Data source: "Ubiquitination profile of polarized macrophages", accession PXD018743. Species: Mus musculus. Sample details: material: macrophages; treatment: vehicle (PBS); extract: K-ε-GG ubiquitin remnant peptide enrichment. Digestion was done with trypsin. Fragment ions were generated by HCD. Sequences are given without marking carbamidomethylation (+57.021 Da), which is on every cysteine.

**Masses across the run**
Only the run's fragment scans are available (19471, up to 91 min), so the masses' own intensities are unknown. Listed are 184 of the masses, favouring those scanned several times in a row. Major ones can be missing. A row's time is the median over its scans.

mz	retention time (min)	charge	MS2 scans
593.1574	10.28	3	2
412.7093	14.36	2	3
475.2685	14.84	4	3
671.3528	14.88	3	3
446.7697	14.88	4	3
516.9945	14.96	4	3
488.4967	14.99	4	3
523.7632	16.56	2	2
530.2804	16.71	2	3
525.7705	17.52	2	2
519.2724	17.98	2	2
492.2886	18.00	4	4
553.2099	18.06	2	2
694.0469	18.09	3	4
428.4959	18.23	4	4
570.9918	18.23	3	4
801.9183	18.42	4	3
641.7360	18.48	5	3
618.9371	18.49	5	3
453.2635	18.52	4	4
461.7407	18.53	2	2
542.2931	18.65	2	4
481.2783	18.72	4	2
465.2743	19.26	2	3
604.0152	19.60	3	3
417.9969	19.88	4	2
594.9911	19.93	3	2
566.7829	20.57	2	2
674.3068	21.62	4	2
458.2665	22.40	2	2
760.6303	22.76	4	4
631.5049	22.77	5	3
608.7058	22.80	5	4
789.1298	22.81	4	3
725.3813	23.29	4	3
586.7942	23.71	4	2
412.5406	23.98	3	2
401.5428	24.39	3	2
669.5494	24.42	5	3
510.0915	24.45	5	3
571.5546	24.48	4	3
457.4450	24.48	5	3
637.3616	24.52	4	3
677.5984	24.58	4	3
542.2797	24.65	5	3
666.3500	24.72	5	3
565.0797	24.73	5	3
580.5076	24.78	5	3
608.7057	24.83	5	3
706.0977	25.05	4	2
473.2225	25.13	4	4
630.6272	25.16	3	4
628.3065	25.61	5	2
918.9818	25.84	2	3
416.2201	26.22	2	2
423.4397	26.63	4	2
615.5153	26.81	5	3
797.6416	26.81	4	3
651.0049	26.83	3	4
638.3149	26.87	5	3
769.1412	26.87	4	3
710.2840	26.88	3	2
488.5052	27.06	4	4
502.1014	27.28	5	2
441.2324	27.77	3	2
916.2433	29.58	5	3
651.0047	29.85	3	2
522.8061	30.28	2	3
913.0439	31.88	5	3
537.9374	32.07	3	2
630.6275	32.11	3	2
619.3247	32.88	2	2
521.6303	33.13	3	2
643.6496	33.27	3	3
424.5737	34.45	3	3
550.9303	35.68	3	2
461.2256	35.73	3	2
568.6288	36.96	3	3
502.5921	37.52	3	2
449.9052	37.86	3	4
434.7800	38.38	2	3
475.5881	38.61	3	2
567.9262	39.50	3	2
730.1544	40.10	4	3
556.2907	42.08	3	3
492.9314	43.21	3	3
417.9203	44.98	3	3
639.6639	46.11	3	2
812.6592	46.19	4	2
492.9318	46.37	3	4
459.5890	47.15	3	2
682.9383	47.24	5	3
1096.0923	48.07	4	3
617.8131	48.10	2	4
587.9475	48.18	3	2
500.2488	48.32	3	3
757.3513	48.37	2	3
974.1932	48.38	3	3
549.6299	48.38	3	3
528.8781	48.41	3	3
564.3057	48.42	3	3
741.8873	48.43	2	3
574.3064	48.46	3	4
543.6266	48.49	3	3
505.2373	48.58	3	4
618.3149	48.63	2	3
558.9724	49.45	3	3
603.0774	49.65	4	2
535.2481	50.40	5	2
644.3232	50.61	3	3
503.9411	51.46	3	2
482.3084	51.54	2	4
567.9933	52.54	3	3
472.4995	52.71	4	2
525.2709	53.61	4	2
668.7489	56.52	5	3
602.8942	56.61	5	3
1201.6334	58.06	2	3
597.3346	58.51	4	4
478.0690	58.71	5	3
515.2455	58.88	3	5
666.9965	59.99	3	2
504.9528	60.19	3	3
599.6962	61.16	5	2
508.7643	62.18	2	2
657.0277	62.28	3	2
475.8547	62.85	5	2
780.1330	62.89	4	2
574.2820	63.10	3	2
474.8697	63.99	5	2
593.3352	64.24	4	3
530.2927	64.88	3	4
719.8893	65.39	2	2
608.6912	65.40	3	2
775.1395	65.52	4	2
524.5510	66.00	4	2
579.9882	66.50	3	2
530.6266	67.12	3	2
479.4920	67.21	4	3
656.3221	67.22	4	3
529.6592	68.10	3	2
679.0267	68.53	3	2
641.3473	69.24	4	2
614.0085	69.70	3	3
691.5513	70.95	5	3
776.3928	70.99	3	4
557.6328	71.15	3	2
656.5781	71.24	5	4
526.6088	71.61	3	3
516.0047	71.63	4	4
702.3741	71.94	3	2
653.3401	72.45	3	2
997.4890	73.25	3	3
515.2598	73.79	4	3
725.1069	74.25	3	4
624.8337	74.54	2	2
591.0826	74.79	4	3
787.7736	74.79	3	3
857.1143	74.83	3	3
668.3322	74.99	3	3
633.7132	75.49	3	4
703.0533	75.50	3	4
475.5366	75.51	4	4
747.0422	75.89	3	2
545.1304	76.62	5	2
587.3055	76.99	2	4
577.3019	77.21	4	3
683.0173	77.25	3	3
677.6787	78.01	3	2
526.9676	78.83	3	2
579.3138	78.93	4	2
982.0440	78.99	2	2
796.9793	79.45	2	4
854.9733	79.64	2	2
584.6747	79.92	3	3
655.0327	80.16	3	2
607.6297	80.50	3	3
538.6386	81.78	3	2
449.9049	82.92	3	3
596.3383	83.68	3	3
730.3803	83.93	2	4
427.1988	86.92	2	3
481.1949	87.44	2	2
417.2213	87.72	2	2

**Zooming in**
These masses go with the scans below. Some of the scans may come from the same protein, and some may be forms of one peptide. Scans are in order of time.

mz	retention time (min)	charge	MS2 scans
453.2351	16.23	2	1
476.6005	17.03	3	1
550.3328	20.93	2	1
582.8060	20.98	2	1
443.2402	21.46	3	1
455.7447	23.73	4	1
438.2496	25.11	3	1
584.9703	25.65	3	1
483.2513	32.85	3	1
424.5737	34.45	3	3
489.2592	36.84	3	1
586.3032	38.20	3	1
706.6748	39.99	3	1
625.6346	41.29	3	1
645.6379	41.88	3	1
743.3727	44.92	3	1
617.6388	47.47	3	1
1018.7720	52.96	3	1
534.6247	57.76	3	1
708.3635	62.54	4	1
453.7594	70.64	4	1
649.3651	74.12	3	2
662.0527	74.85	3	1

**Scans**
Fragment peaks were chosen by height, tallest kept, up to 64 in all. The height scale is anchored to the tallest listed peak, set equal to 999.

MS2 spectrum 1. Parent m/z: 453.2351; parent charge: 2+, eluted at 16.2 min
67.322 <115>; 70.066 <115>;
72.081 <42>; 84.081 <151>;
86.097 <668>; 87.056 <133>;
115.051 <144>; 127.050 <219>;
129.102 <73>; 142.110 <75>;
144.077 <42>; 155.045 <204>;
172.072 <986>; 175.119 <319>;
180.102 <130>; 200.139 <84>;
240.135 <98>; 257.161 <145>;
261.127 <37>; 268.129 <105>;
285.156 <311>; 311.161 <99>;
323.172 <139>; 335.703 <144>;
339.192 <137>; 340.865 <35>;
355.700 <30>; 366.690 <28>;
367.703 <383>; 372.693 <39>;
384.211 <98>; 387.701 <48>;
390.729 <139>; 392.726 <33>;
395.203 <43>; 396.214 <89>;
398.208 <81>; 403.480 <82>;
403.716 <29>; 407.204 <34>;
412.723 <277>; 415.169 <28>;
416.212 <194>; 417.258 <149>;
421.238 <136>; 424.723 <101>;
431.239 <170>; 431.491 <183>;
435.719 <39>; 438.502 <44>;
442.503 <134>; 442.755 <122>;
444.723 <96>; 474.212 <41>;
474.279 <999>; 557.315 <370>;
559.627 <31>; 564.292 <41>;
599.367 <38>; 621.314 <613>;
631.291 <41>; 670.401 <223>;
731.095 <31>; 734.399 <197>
Assigned peaks: 86.097 (L/I immonium); 87.056 (N immonium); 144.077 (a2); 155.045 (b2-NH3); 172.072 (b2); 175.119 (y1); 257.161 (a3); 261.127 (int. LM[Oxidation]); 268.129 (b3-NH3); 285.156 (b3); 311.161 (y4^2); 335.703 (y5-CH4SO^2); 367.703 (y5^2); 392.726 (y6-CH4SO^2); 415.169 (b4-NH3); 416.212 (y6-NH3^2); 417.258 (y2); 421.238 (precursor-CH4SO^2); 424.723 (y6^2); 444.723 (precursor-NH3^2); 474.279 (y3); 557.315 (y4-CH4SO); 621.314 (y4); 670.401 (y5-CH4SO); 734.399 (y5)
Candidate: GNLM[Oxidation]GK[GG]R
Match confidence: very high

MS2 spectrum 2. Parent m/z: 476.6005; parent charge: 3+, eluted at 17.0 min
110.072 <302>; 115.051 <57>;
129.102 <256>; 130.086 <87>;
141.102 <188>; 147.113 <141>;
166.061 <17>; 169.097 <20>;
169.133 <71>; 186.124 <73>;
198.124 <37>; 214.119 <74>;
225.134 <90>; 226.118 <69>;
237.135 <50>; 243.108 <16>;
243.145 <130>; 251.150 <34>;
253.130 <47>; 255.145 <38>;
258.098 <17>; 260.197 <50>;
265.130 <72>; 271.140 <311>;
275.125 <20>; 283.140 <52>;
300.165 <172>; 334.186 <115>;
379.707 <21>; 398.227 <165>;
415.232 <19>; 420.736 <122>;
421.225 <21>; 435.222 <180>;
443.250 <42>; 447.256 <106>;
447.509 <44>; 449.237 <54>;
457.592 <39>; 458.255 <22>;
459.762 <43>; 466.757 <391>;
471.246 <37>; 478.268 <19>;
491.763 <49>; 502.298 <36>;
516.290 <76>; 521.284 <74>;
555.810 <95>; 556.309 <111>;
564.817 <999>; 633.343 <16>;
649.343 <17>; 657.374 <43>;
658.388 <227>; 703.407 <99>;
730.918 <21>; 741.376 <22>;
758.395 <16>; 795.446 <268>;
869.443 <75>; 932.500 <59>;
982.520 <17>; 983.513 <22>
Assigned peaks: 110.072 (H immonium); 129.102 (y1-H2O); 130.086 (y1-NH3); 147.113 (y1); 186.124 (int. VN-CO); 214.119 (int. VN); 237.135 (int. VH); 243.108 (int. NQ); 260.197 (y2); 271.140 (int. GVN); 275.125 (int. HH); 283.140 (b2-NH3); 300.165 (b2); 334.186 (int. PVH); 398.227 (y7^2); 457.592 (y11^3); 466.757 (y8^2); 471.246 (int. PVHH); 502.298 (y4); 516.290 (y9^2); 556.309 (y10-NH3^2); 564.817 (y10^2); 633.343 (b5); 658.388 (y6); 795.446 (y7); 932.500 (y8)
Candidate: GK[GG]PVHHGVNQLK
Match confidence: very high

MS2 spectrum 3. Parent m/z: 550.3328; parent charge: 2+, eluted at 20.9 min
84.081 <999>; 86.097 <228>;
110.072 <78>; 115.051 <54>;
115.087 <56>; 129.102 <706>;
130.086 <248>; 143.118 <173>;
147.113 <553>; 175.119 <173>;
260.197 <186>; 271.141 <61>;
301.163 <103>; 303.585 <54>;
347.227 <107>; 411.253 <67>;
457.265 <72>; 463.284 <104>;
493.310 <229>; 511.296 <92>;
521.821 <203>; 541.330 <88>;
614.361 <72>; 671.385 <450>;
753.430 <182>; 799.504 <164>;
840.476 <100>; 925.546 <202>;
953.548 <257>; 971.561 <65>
Assigned peaks: 84.081 (K-NH3 immonium); 86.097 (L/I immonium); 129.102 (y1-H2O); 130.086 (y1-NH3); 147.113 (y1); 260.197 (y2); 301.163 (b3); 347.227 (y3); 511.296 (b5); 541.330 (precursor-H2O^2); 753.430 (b6); 799.504 (y6); 840.476 (b7); 953.548 (b8)
Candidate: SGRPLK[GG]SLK
Match confidence: high

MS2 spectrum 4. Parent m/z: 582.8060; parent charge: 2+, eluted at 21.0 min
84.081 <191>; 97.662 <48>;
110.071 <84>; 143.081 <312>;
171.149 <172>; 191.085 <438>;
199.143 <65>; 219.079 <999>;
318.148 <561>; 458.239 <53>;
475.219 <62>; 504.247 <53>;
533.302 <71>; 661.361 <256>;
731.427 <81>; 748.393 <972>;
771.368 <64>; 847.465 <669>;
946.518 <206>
Assigned peaks: 84.081 (K-NH3 immonium); 171.149 (int. VV-CO); 191.085 (a2); 199.143 (int. VV); 219.079 (b2); 318.148 (b3); 504.247 (b5); 533.302 (y4); 661.361 (y6); 748.393 (y7); 847.465 (y8)
Candidate: SMVVSGAK[GG]GSK
Match confidence: moderate
Close rivals: SMVVSGAKGSK[GG] - very low

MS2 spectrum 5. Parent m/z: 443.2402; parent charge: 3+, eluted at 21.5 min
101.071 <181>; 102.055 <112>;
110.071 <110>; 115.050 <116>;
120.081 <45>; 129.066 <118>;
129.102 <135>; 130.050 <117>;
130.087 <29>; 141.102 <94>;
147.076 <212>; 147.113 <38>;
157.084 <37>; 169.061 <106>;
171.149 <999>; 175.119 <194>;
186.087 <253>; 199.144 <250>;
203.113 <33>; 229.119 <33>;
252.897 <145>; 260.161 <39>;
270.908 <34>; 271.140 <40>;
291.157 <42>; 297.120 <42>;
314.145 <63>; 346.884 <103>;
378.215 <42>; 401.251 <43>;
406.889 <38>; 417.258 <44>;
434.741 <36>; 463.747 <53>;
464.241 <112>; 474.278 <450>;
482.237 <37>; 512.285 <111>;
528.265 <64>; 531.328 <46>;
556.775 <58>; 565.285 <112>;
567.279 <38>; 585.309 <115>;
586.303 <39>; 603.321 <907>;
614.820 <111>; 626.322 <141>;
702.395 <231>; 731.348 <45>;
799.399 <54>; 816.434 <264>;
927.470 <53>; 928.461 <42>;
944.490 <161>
Assigned peaks: 101.071 (Q immonium); 102.055 (E immonium); 171.149 (a2); 175.119 (y1); 186.087 (int. GQ); 199.144 (b2); 229.119 (int. VE); 314.145 (int. GQQ); 417.258 (y2); 463.747 (y7-H2O^2); 464.241 (y7-NH3^2); 474.278 (y3); 512.285 (b5); 528.265 (y8-NH3^2); 556.775 (y9-NH3^2); 565.285 (y9^2); 585.309 (y4-H2O); 586.303 (y4-NH3); 603.321 (y4); 614.820 (y10^2); 626.322 (b6); 702.395 (y5); 799.399 (y6-NH3); 816.434 (y6); 927.470 (y7-NH3); 944.490 (y7)
Candidate: VVGQQNVEGK[GG]R
Match confidence: very high

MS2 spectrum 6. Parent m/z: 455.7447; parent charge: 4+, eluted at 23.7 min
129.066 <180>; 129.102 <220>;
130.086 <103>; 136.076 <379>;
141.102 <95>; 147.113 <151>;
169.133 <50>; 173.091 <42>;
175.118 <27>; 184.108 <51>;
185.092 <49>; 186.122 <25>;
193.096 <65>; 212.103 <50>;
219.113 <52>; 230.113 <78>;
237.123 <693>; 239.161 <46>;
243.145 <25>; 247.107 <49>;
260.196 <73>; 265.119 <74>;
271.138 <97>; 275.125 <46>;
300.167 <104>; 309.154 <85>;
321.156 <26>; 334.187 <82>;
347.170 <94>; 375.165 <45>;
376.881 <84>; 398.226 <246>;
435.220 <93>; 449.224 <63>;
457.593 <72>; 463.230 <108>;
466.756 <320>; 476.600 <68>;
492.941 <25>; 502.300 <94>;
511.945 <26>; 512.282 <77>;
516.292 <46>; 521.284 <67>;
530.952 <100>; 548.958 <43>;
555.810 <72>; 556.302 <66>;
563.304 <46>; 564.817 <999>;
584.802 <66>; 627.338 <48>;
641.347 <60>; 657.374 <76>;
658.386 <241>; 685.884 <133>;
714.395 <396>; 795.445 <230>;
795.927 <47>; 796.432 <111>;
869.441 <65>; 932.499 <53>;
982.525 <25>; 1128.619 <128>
Against scan 2, this peptide measures about 392.17 Da heavier. Recurring here: that scan's y6, y7, y7^2, y8, y8^2, y9^2, y10^2 and y11^3.
Assigned peaks: 129.066 (b2); 129.102 (y1-H2O); 130.086 (y1-NH3); 136.076 (Y immonium); 147.113 (y1); 173.091 (int. AT); 212.103 (b3-H2O); 230.113 (b3); 237.123 (int. TY-CO); 247.107 (int. TY-H2O); 260.196 (y2); 265.119 (int. TY); 271.138 (int. GVN); 275.125 (int. HH); 300.167 (int. GK[GG]); 334.187 (int. PVH); 375.165 (b4-H2O); 376.881 (y10^3); 398.226 (y7^2); 457.593 (y11^3); 463.230 (int. YGK[GG]); 466.756 (y8^2); 476.600 (y12^3); 502.300 (y4); 516.292 (y9^2); 530.952 (y13^3); 556.302 (y10-NH3^2); 564.817 (y10^2); 627.338 (int. PVHHGV); 658.386 (y6); 685.884 (y11^2); 714.395 (y12^2); 795.445 (y7); 795.927 (y13^2); 932.499 (y8); 1128.619 (y10)
Candidate: GATYGK[GG]PVHHGVNQLK
Match confidence: very high

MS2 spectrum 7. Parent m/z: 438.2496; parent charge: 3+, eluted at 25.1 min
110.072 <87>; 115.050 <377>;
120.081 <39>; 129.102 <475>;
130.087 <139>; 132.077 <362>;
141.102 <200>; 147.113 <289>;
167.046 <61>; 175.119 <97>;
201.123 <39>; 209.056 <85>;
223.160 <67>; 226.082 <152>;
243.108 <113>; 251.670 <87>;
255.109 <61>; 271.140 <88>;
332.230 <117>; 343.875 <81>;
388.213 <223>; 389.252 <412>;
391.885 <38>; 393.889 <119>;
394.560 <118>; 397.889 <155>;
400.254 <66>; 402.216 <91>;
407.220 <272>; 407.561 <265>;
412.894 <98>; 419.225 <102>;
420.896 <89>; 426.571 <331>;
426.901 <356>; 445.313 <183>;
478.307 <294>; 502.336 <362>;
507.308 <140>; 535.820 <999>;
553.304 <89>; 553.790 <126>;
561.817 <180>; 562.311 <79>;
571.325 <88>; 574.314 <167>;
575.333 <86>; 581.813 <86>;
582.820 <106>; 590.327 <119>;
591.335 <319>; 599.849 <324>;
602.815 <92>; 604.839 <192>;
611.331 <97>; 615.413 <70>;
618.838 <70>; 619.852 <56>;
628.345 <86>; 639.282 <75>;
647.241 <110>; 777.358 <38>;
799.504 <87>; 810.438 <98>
Assigned peaks: 129.102 (y1-H2O); 130.087 (y1-NH3); 147.113 (y1); 226.082 (b2-NH3); 243.108 (b2); 251.670 (y3^2); 389.252 (y2); 400.254 (y6^2); 478.307 (y7^2); 502.336 (y3); 535.820 (y8^2); 591.335 (y9-NH3^2); 599.849 (y9^2); 615.413 (y4); 799.504 (y6)
Candidate: NQDRPSLLK[GG]K
Match confidence: very high

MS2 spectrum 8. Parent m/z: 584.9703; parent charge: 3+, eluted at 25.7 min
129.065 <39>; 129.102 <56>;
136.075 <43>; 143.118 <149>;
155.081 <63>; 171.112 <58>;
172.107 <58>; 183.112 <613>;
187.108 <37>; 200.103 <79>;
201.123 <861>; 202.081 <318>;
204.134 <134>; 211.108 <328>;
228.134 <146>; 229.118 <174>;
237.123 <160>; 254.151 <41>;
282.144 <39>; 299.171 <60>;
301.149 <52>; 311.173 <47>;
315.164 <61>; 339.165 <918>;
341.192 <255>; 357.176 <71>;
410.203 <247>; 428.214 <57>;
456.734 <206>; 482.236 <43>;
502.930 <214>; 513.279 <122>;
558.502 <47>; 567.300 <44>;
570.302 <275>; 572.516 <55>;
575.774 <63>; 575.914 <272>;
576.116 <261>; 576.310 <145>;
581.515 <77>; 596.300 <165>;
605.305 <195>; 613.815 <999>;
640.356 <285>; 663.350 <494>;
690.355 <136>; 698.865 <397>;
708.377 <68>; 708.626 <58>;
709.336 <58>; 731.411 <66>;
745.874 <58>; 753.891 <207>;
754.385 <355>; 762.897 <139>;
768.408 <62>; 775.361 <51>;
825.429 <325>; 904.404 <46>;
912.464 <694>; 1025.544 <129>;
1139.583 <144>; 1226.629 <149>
Assigned peaks: 129.102 (y1-H2O); 143.118 (int. AV-CO); 171.112 (int. AV); 172.107 (int. QA-CO); 187.108 (y2-NH3); 200.103 (int. QA); 201.123 (a2); 202.081 (int. SN); 204.134 (y2); 211.108 (b2-H2O); 228.134 (int. VQ); 229.118 (b2); 299.171 (int. VQA); 301.149 (int. VSN); 315.164 (int. SNL); 339.165 (b3-H2O); 341.192 (y3); 357.176 (b3); 410.203 (b4-H2O); 428.214 (b4); 456.734 (y8^2); 513.279 (y9^2); 570.302 (y10^2); 596.300 (b6-H2O); 605.305 (y11-NH3^2); 613.815 (y11^2); 640.356 (y5); 663.350 (y12^2); 690.355 (y13-NH3^2); 698.865 (y13^2); 753.891 (y14-H2O^2); 754.385 (y14-NH3^2); 762.897 (y14^2); 768.408 (y6); 825.429 (y7); 912.464 (y8); 1025.544 (y9); 1139.583 (y10); 1226.629 (y11)
Candidate: EVQAVSNLSGQGK[GG]HGK
Match confidence: very high

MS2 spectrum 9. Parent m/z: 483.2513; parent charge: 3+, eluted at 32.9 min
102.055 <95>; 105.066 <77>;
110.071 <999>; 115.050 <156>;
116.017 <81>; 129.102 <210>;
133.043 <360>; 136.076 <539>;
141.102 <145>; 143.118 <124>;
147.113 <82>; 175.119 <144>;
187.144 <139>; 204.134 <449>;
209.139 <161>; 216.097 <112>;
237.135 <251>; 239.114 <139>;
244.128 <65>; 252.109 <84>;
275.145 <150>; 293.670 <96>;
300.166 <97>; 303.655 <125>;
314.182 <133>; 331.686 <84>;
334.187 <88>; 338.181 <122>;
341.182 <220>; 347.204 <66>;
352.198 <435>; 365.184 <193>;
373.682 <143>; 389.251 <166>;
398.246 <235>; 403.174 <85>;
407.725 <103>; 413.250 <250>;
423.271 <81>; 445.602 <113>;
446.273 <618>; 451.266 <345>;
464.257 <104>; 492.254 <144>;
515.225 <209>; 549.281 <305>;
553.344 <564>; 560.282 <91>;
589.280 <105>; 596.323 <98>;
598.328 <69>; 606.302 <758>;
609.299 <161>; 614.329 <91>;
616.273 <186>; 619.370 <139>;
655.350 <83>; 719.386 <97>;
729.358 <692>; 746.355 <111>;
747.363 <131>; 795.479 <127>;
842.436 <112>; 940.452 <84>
Assigned peaks: 110.071 (H immonium); 129.102 (y1-H2O); 133.043 (C(cam) immonium); 136.076 (Y immonium); 147.113 (y1); 187.144 (a2); 204.134 (y2); 209.139 (int. HV-CO); 237.135 (int. HV); 239.114 (int. TH); 300.166 (int. K[GG]G); 303.655 (y4^2); 334.187 (b3-H2O); 338.181 (int. THV); 352.198 (b3); 365.184 (b6^2); 403.174 (int. CK[GG]); 423.271 (a4); 446.273 (y3); 451.266 (b4); 515.225 (int. HVYD); 589.280 (y4-NH3); 596.323 (b5-H2O); 606.302 (y4); 614.329 (b5); 719.386 (y5); 729.358 (b6); 842.436 (b7)
Candidate: LTHVYDLCK[GG]GK
Match confidence: very high

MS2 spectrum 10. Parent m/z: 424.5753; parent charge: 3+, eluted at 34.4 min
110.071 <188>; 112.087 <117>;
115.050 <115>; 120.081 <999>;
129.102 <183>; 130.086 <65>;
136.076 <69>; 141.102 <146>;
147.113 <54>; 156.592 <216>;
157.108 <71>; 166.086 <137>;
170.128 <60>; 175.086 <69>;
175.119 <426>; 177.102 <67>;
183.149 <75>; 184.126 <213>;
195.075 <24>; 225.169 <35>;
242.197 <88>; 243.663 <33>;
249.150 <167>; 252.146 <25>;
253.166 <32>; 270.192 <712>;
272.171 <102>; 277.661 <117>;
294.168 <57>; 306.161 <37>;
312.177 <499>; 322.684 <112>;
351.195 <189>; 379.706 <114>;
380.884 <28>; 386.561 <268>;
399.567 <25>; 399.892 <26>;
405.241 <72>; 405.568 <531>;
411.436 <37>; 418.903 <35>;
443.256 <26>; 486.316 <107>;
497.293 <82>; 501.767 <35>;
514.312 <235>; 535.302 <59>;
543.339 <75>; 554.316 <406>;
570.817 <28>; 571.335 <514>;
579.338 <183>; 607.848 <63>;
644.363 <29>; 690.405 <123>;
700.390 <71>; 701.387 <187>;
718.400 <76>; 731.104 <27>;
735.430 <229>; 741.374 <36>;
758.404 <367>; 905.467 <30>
Assigned peaks: 110.071 (H immonium); 112.087 (R-NH3 immonium); 120.081 (F immonium); 156.592 (y2^2); 157.108 (y1-H2O); 175.119 (y1); 184.126 (b3^2); 242.197 (a2); 249.150 (b4-NH3^2); 253.166 (b2-NH3); 270.192 (b2); 277.661 (y3^2); 294.168 (y2-H2O); 312.177 (y2); 351.195 (y4^2); 379.706 (y5^2); 418.903 (precursor-NH3^3); 486.316 (a4); 501.767 (y7^2); 514.312 (b4); 543.339 (a5); 554.316 (y3); 571.335 (b5); 690.405 (a6); 700.390 (b6-H2O); 701.387 (y4); 718.400 (b6); 741.374 (y5-NH3); 758.404 (y5); 905.467 (y6)
Candidate: RIPFGFK[GG]HR
Match confidence: very high

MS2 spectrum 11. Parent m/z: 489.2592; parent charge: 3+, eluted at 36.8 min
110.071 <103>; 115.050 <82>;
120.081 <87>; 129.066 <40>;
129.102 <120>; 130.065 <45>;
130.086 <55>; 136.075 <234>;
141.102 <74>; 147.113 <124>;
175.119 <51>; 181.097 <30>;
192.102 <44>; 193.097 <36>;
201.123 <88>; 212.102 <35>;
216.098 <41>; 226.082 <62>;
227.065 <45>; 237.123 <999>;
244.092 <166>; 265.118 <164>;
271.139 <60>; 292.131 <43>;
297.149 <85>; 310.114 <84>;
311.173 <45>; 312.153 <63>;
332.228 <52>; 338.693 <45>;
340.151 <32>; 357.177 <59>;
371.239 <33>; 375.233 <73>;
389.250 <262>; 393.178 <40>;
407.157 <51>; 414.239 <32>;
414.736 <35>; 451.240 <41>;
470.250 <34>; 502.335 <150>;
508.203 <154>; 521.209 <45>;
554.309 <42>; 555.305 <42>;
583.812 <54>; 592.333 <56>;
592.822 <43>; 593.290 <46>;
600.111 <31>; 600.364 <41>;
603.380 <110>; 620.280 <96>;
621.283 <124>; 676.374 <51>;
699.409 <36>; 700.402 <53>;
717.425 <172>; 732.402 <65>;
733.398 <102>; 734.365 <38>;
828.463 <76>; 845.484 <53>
Assigned peaks: 129.102 (y1-H2O); 130.086 (y1-NH3); 136.075 (Y immonium); 147.113 (y1); 216.098 (int. NT); 237.123 (a2); 244.092 (int. QD); 265.118 (b2); 292.131 (int. YQ); 357.177 (int. QDI); 371.239 (y2-H2O); 389.250 (y2); 393.178 (b3); 407.157 (int. YQD); 414.239 (y6-H2O^2); 414.736 (y6-NH3^2); 502.335 (y3); 508.203 (b4); 592.822 (y9-NH3^2); 593.290 (a5); 603.380 (y4); 621.283 (b5); 699.409 (y5-H2O); 700.402 (y5-NH3); 717.425 (y5); 828.463 (y6-NH3); 845.484 (y6)
Candidate: TYQDIQNTIK[GG]K
Match confidence: very high

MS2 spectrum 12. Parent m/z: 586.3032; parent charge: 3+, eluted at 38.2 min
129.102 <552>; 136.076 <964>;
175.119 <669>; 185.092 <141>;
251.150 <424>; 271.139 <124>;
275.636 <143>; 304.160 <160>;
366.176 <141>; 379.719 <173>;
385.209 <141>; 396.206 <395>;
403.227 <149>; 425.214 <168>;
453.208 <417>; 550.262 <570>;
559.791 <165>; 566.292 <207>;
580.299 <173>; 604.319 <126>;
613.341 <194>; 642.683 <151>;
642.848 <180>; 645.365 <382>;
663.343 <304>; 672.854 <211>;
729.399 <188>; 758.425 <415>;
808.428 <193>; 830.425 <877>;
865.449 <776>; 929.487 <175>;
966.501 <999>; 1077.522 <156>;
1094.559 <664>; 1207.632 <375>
Assigned peaks: 136.076 (Y immonium); 175.119 (y1); 185.092 (b2); 251.150 (int. LH); 275.636 (b5^2); 304.160 (y2); 366.176 (int. DLH); 396.206 (b7^2); 403.227 (y3); 453.208 (int. SDLH); 550.262 (b5); 580.299 (precursor-H2O^3); 604.319 (y9^2); 645.365 (y4); 663.343 (b6); 672.854 (y10^2); 729.399 (y11^2); 808.428 (y5); 830.425 (y13^2); 865.449 (y6); 966.501 (y7); 1077.522 (y8-NH3); 1094.559 (y8); 1207.632 (y9)
Candidate: PSDLHLQTGYK[GG]VER
Match confidence: very high

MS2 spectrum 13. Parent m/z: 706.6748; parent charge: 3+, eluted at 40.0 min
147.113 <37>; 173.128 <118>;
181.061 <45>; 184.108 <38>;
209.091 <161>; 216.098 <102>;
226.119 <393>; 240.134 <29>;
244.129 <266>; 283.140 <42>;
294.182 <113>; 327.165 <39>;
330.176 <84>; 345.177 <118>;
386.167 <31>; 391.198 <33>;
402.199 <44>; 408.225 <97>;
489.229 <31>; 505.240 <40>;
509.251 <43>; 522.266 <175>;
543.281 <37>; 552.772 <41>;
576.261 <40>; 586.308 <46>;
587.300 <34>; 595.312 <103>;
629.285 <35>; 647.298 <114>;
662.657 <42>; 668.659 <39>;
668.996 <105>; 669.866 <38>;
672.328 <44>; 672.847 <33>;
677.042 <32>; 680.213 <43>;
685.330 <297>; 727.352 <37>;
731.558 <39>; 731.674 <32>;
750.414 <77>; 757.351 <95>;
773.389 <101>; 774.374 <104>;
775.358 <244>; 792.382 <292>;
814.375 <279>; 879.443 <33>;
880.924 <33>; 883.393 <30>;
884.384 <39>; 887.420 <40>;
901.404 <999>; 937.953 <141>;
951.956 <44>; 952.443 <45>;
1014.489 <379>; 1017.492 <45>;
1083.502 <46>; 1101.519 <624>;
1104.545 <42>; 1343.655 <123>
Assigned peaks: 147.113 (y1); 226.119 (b2-H2O); 244.129 (b2); 294.182 (y2); 327.165 (b3-H2O); 330.176 (int. K[GG]S); 345.177 (b3); 391.198 (y3-NH3); 402.199 (b4); 408.225 (y3); 489.229 (b5); 505.240 (y4-NH3); 509.251 (b9^2); 522.266 (y4); 552.772 (b10^2); 576.261 (b6); 629.285 (b7-H2O); 647.298 (b7); 672.328 (y10^2); 685.330 (y5); 727.352 (y11-H2O^2); 757.351 (b8-H2O); 775.358 (b8); 814.375 (y6); 883.393 (y7-H2O); 884.384 (y7-NH3); 887.420 (y15^2); 901.404 (y7); 937.953 (y16^2); 1014.489 (y8); 1017.492 (b9); 1083.502 (y9-H2O); 1101.519 (y9); 1343.655 (y10)
Candidate: DKTGSSAQK[GG]SLSEYNNFK
Match confidence: very high

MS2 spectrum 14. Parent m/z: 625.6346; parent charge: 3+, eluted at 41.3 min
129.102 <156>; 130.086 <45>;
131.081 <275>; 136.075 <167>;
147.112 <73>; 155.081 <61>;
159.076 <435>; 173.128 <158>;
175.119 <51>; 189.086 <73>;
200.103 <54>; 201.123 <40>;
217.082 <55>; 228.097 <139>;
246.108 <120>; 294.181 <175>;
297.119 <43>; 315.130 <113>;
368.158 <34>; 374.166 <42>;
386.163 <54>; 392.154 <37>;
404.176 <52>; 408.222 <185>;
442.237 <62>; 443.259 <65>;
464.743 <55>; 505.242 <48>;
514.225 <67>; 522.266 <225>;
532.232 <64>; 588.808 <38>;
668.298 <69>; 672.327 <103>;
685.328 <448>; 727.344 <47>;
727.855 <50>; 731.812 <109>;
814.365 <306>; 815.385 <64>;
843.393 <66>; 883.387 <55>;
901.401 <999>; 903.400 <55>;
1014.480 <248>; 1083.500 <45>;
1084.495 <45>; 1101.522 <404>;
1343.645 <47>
Compared with scan 13, this peptide measures about 243.12 Da lighter. Shared peaks include that scan's y4, y5, y6, y7, y8, y9, y10 and y10^2. Shifted by that mass: scan 13's b4 to 159.076 (b2 here), b5 to 246.108 (b3 here), b7 to 404.176 (b5 here), b8 to 532.232 (b6 here).
Assigned peaks: 129.102 (y1-H2O); 130.086 (y1-NH3); 131.081 (a2); 136.075 (Y immonium); 147.112 (y1); 159.076 (b2); 173.128 (int. SL-CO); 189.086 (int. SE-CO); 200.103 (int. AQ); 201.123 (int. SL); 217.082 (int. SE); 228.097 (b3-H2O); 246.108 (b3); 294.181 (y2); 315.130 (b4-H2O); 374.166 (int. SSAQ); 386.163 (b5-H2O); 392.154 (int. YNN); 404.176 (b5); 408.222 (y3); 442.237 (int. AQK[GG]); 443.259 (int. K[GG]SL); 505.242 (y4-NH3); 514.225 (b6-H2O); 522.266 (y4); 532.232 (b6); 668.298 (y5-NH3); 672.327 (y10^2); 685.328 (y5); 727.344 (y11-H2O^2); 727.855 (y11-NH3^2); 814.365 (y6); 815.385 (y13^2); 843.393 (b8-H2O); 883.387 (y7-H2O); 901.401 (y7); 1014.480 (y8); 1083.500 (y9-H2O); 1084.495 (y9-NH3); 1101.522 (y9); 1343.645 (y10)
Candidate: TGSSAQK[GG]SLSEYNNFK
Match confidence: very high

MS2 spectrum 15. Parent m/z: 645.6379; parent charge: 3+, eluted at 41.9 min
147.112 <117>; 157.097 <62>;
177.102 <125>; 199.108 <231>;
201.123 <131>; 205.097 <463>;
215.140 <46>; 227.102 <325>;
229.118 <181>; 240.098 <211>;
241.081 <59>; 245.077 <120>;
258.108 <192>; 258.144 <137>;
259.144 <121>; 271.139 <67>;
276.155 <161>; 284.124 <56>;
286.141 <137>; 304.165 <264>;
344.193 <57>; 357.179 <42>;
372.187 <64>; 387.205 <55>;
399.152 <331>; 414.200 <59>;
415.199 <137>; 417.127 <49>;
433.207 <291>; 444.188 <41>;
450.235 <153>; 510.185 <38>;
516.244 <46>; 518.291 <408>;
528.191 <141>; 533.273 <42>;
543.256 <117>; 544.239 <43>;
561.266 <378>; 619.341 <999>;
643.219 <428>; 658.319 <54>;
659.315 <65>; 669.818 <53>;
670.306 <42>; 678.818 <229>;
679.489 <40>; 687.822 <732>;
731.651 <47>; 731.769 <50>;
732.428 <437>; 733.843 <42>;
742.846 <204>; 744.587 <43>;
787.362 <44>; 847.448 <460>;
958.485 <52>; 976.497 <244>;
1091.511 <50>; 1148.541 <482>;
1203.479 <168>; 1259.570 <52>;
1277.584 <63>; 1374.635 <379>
Assigned peaks: 147.112 (y1); 157.097 (int. GV); 177.102 (a2); 199.108 (int. PE-CO); 201.123 (int. VE-CO); 205.097 (b2); 215.140 (int. LT); 227.102 (int. PE); 229.118 (int. VE); 240.098 (int. EQ-H2O); 245.077 (int. DE); 258.108 (int. EQ); 258.144 (y2-H2O); 276.155 (y2); 284.124 (int. PEG); 286.141 (int. GVE); 304.165 (b3); 344.193 (int. TK[GG]); 357.179 (int. VEQ); 372.187 (int. K[GG]E); 399.152 (int. PEGD); 414.200 (int. GVEQ); 415.199 (b4-H2O); 417.127 (int. GDED); 433.207 (b4); 518.291 (y3); 528.191 (int. PEGDE); 533.273 (a5); 543.256 (b5-H2O); 544.239 (b5-NH3); 561.266 (b5); 619.341 (y4); 643.219 (int. PEGDED); 658.319 (b6); 678.818 (y11-H2O^2); 687.822 (y11^2); 732.428 (y5); 742.846 (y12-H2O^2); 787.362 (b7); 847.448 (y6); 958.485 (y7-H2O); 976.497 (y7); 1091.511 (y8); 1148.541 (y9); 1203.479 (b11); 1259.570 (y10-H2O); 1277.584 (y10); 1374.635 (y11)
Candidate: FGVEQPEGDEDLTK[GG]EK
Match confidence: very high

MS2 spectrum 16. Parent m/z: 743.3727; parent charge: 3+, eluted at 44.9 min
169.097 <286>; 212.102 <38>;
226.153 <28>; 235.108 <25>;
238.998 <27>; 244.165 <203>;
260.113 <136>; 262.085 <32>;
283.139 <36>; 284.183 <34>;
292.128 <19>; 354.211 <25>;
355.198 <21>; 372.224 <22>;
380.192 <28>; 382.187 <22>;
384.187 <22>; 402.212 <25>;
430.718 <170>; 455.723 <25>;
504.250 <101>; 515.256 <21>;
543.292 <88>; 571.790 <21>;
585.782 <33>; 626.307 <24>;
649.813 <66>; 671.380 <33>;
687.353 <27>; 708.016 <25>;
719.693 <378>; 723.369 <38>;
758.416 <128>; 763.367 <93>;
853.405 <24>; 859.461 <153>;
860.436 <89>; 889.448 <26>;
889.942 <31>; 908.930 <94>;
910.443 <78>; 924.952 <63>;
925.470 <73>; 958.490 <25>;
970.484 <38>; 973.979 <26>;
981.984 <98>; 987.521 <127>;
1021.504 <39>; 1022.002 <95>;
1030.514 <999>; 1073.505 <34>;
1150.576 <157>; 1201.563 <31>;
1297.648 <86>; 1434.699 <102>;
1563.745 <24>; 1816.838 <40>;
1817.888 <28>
Assigned peaks: 169.097 (b2); 212.102 (int. PN); 226.153 (y2-H2O); 244.165 (y2); 283.139 (int. PNA); 292.128 (int. YQ); 354.211 (y3-H2O); 355.198 (y3-NH3); 372.224 (y3); 380.192 (b4); 384.187 (int. PNAT); 515.256 (int. SGK[GG]Q); 671.380 (y5); 719.693 (y18^3); 758.416 (y6); 859.461 (y7); 889.448 (y14^2); 889.942 (y14^2 13C); 924.952 (y15^2); 970.484 (y8-NH3); 981.984 (y16^2); 987.521 (y8); 1021.504 (y17-H2O^2); 1022.002 (y17-NH3^2); 1030.514 (y17^2); 1150.576 (y9); 1297.648 (y10); 1434.699 (y11); 1563.745 (y12)
Candidate: APPNATLEHFYQTSGK[GG]QPK
Match confidence: very high

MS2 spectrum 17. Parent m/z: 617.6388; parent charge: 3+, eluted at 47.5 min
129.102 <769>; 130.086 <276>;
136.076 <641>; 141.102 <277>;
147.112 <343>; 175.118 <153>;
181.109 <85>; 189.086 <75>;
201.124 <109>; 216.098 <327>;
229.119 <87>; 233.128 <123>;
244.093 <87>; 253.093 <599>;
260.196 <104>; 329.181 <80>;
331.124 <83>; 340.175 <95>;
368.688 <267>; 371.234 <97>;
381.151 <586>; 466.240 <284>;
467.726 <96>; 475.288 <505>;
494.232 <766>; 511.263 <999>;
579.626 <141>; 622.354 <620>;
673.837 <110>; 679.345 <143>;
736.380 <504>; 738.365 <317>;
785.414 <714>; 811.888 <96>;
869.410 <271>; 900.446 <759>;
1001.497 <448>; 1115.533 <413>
Assigned peaks: 129.102 (y1-H2O); 130.086 (y1-NH3); 136.076 (Y immonium); 147.112 (y1); 216.098 (int. NT); 244.093 (int. DGA); 253.093 (b2); 260.196 (y2); 329.181 (int. SQL); 331.124 (int. NTD); 368.688 (b6^2); 371.234 (y3-NH3); 381.151 (b4); 466.240 (a5); 467.726 (b8-NH3^2); 475.288 (y4); 494.232 (b5); 622.354 (y5); 679.345 (y10^2); 736.380 (b6); 785.414 (y6); 900.446 (y7); 1001.497 (y8); 1115.533 (y9)
Candidate: HDGALK[GG]NTDYFSQLK
Match confidence: very high

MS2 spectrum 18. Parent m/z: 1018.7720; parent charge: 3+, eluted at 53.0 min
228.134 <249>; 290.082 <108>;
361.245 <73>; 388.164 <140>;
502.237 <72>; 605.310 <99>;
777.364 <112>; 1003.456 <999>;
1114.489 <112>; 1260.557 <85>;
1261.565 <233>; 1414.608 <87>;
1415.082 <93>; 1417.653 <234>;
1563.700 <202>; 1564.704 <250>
Assigned peaks: 228.134 (b2); 290.082 (int. CE); 361.245 (y3); 388.164 (b3); 502.237 (y9^2); 605.310 (y5); 777.364 (y7); 1003.456 (y9); 1114.489 (y10-NH3); 1260.557 (y11); 1563.700 (y14); 1564.704 (y14 13C)
Candidate: NICEGGEEMDNK[GG]FGVEQPEGDEDLTK
Match confidence: high

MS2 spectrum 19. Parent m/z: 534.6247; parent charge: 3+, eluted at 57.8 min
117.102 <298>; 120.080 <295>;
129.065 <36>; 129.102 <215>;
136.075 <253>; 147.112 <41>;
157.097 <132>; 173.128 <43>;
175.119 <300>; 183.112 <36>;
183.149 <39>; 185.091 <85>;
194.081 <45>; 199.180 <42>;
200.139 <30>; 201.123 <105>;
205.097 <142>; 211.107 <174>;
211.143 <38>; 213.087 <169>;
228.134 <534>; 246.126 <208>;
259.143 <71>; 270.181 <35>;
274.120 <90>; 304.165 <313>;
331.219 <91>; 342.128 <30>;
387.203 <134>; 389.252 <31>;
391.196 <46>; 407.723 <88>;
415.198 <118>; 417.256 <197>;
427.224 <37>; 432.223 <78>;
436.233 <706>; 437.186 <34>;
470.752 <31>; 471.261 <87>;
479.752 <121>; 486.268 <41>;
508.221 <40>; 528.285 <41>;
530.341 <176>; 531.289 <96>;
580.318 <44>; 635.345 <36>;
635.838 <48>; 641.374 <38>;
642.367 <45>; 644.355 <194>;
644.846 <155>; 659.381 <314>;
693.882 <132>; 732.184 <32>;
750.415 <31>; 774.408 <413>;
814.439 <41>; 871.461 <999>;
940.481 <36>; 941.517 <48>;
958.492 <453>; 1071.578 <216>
Assigned peaks: 120.080 (F immonium); 129.102 (int. GV-CO); 157.097 (int. GV); 173.128 (int. LS-CO); 175.119 (y1); 183.112 (int. LS-H2O); 185.091 (int. SP); 200.139 (a2); 201.123 (int. LS); 205.097 (int. FG); 211.107 (b2-NH3); 213.087 (int. PD); 228.134 (b2); 270.181 (int. GVL); 304.165 (int. FGV); 342.128 (int. PDE); 415.198 (b4-NH3); 417.256 (y2); 427.224 (y6-H2O^2); 432.223 (b4); 436.233 (y6^2); 479.752 (y7^2); 530.341 (y3); 531.289 (b5); 641.374 (y4-H2O); 659.381 (y4); 774.408 (y5); 871.461 (y6); 940.481 (y7-H2O); 958.492 (y7); 1071.578 (y8)
Candidate: VQFGVLSPDELK[GG]R
Match confidence: very high

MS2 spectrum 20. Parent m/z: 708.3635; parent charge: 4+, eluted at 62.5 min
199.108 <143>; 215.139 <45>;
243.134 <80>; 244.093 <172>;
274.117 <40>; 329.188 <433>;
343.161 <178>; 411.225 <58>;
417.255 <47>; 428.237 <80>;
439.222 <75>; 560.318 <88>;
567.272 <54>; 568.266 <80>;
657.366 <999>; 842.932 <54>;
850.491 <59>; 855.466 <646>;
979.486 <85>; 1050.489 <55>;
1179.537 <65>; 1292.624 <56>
Assigned peaks: 199.108 (int. PT); 215.139 (int. TL); 243.134 (int. IE); 244.093 (b2); 329.188 (y6^2); 343.161 (b3); 428.237 (y8^2); 439.222 (b4-NH3); 560.318 (y5); 567.272 (b5-H2O); 568.266 (b5-NH3); 657.366 (y6); 855.466 (y8); 979.486 (b16-H2O^2)
Candidate: QDVIEVIEK[GG]AHNNELEPTPGNTLR
Match confidence: low

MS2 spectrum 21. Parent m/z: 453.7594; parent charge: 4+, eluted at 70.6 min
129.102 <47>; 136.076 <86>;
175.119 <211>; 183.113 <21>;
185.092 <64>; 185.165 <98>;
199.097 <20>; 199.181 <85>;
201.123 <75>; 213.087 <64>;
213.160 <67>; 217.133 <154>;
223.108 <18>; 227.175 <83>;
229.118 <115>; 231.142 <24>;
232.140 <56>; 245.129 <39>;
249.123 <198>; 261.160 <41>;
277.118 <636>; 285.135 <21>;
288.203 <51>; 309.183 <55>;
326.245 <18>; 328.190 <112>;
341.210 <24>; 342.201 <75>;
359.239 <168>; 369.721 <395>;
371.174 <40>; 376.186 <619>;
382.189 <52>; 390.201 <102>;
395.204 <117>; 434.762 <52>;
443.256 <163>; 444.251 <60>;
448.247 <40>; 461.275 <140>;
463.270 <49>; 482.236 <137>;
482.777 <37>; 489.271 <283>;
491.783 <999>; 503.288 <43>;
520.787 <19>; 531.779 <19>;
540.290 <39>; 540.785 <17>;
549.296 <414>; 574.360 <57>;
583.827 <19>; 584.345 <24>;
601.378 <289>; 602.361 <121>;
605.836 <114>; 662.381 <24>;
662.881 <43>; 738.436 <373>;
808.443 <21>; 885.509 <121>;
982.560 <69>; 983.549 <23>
Assigned peaks: 175.119 (y1); 185.092 (int. DP-CO); 185.165 (int. VI-CO); 199.181 (int. IL-CO); 201.123 (int. EV-CO); 213.087 (int. DP); 213.160 (int. VI); 217.133 (int. PF-CO); 227.175 (int. IL); 229.118 (int. EV); 245.129 (int. PF); 249.123 (a2); 277.118 (b2); 285.135 (int. FH); 288.203 (y2); 326.245 (int. VIL); 328.190 (y7^3); 342.201 (int. EVI); 359.239 (y3); 369.721 (y5^2); 376.186 (b3); 382.189 (int. PFH); 443.256 (y6^2); 461.275 (a4); 489.271 (b4); 491.783 (y7^2); 540.290 (y8-H2O^2); 540.785 (y8-NH3^2); 549.296 (y8^2); 584.345 (b5-H2O); 601.378 (y4); 605.836 (y9^2); 662.381 (y10^2); 738.436 (y5); 808.443 (int. PFHK[GG]AI); 885.509 (y6); 982.560 (y7)
Candidate: FEVILIDPFHK[GG]AIR
Match confidence: very high

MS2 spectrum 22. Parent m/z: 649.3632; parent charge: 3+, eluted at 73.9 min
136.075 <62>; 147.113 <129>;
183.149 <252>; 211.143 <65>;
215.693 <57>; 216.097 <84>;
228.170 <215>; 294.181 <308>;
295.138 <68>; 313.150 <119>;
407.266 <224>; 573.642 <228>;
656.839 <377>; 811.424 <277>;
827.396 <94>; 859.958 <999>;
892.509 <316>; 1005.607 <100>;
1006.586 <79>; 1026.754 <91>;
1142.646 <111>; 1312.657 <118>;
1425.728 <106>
Assigned peaks: 136.075 (Y immonium); 147.113 (y1); 211.143 (b2-NH3); 216.097 (int. SQ); 228.170 (b2); 294.181 (y2); 295.138 (int. PSQ-H2O); 313.150 (int. PSQ); 407.266 (y3); 573.642 (y15^3); 811.424 (y14^2); 859.958 (y15^2); 892.509 (y8); 1005.607 (y9); 1142.646 (y10)
Candidate: KVPSQYTHLSGLLDIFK
Match confidence: very high

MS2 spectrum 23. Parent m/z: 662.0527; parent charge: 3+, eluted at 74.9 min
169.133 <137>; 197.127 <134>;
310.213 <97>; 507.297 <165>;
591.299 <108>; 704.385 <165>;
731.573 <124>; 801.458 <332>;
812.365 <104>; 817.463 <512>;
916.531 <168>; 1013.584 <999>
Assigned peaks: 169.133 (int. PV-CO); 197.127 (int. PV); 310.213 (int. PVL); 507.297 (y9^2); 591.299 (y5); 704.385 (y6); 801.458 (b6); 817.463 (y7); 916.531 (y8); 1013.584 (y9)
Candidate: FLK[GG]GLQVAPVLLSDELK
Match confidence: high

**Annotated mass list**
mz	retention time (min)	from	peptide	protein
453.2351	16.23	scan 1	GNLM[Oxidation]GK[GG]R	Polr2a
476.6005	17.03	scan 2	GK[GG]PVHHGVNQLK	Rpl15
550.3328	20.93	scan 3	SGRPLK[GG]SLK	Polr2a
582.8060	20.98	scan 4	SMVVSGAK[GG]GSK (site uncertain)	Polr2a
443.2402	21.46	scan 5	VVGQQNVEGK[GG]R	Polr2a
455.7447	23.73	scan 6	GATYGK[GG]PVHHGVNQLK	Rpl15
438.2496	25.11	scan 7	NQDRPSLLK[GG]K	Cers2
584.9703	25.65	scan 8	EVQAVSNLSGQGK[GG]HGK	Banp
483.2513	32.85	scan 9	LTHVYDLCK[GG]GK	Polr2a
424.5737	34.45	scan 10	RIPFGFK[GG]HR	Polr2a
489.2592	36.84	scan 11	TYQDIQNTIK[GG]K	Polr2a
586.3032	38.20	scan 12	PSDLHLQTGYK[GG]VER	Polr2a
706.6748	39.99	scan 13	DKTGSSAQK[GG]SLSEYNNFK	Polr2a
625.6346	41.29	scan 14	TGSSAQK[GG]SLSEYNNFK	Polr2a
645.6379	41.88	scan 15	FGVEQPEGDEDLTK[GG]EK	Polr2a
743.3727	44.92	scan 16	APPNATLEHFYQTSGK[GG]QPK	Cers2
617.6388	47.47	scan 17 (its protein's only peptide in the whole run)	HDGALK[GG]NTDYFSQLK	Nt5c3a (rests on one peptide)
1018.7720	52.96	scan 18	NICEGGEEMDNK[GG]FGVEQPEGDEDLTK	Polr2a
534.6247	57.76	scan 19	VQFGVLSPDELK[GG]R	Polr2a
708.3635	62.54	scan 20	QDVIEVIEK[GG]AHNNELEPTPGNTLR (uncertain)	Polr2a, if the peptide is right
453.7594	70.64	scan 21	FEVILIDPFHK[GG]AIR	Rpl15
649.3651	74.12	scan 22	KVPSQYTHLSGLLDIFK	Rab3gap1
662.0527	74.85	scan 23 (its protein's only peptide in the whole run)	FLK[GG]GLQVAPVLLSDELK	Mvd (rests on one peptide)

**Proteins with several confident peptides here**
- Scans 1, 3, 4, 5, 9, 10, 11, 12, 13, 14, 15, 18 and 19: 13 peptides of DNA-directed RNA polymerase II subunit RPB1 (Polr2a, P08775). These scans cover residues 21-33, 141-179, 332-340, 352-358, 435-448, 698-708, 750-778 and 787-805 of its 1970 residues. Scan 20 may belong here too.
- Scans 2, 6 and 21: 3 peptides of Large ribosomal subunit protein eL15 (Rpl15, Q9CZM2). These scans cover residues 78-93 and 130-143 of its 204 residues.
- Scans 7 and 16: 2 peptides of Ceramide synthase 2 (Cers2, Q924Z4). These scans cover residues 78-96 and 123-132 of its 380 residues.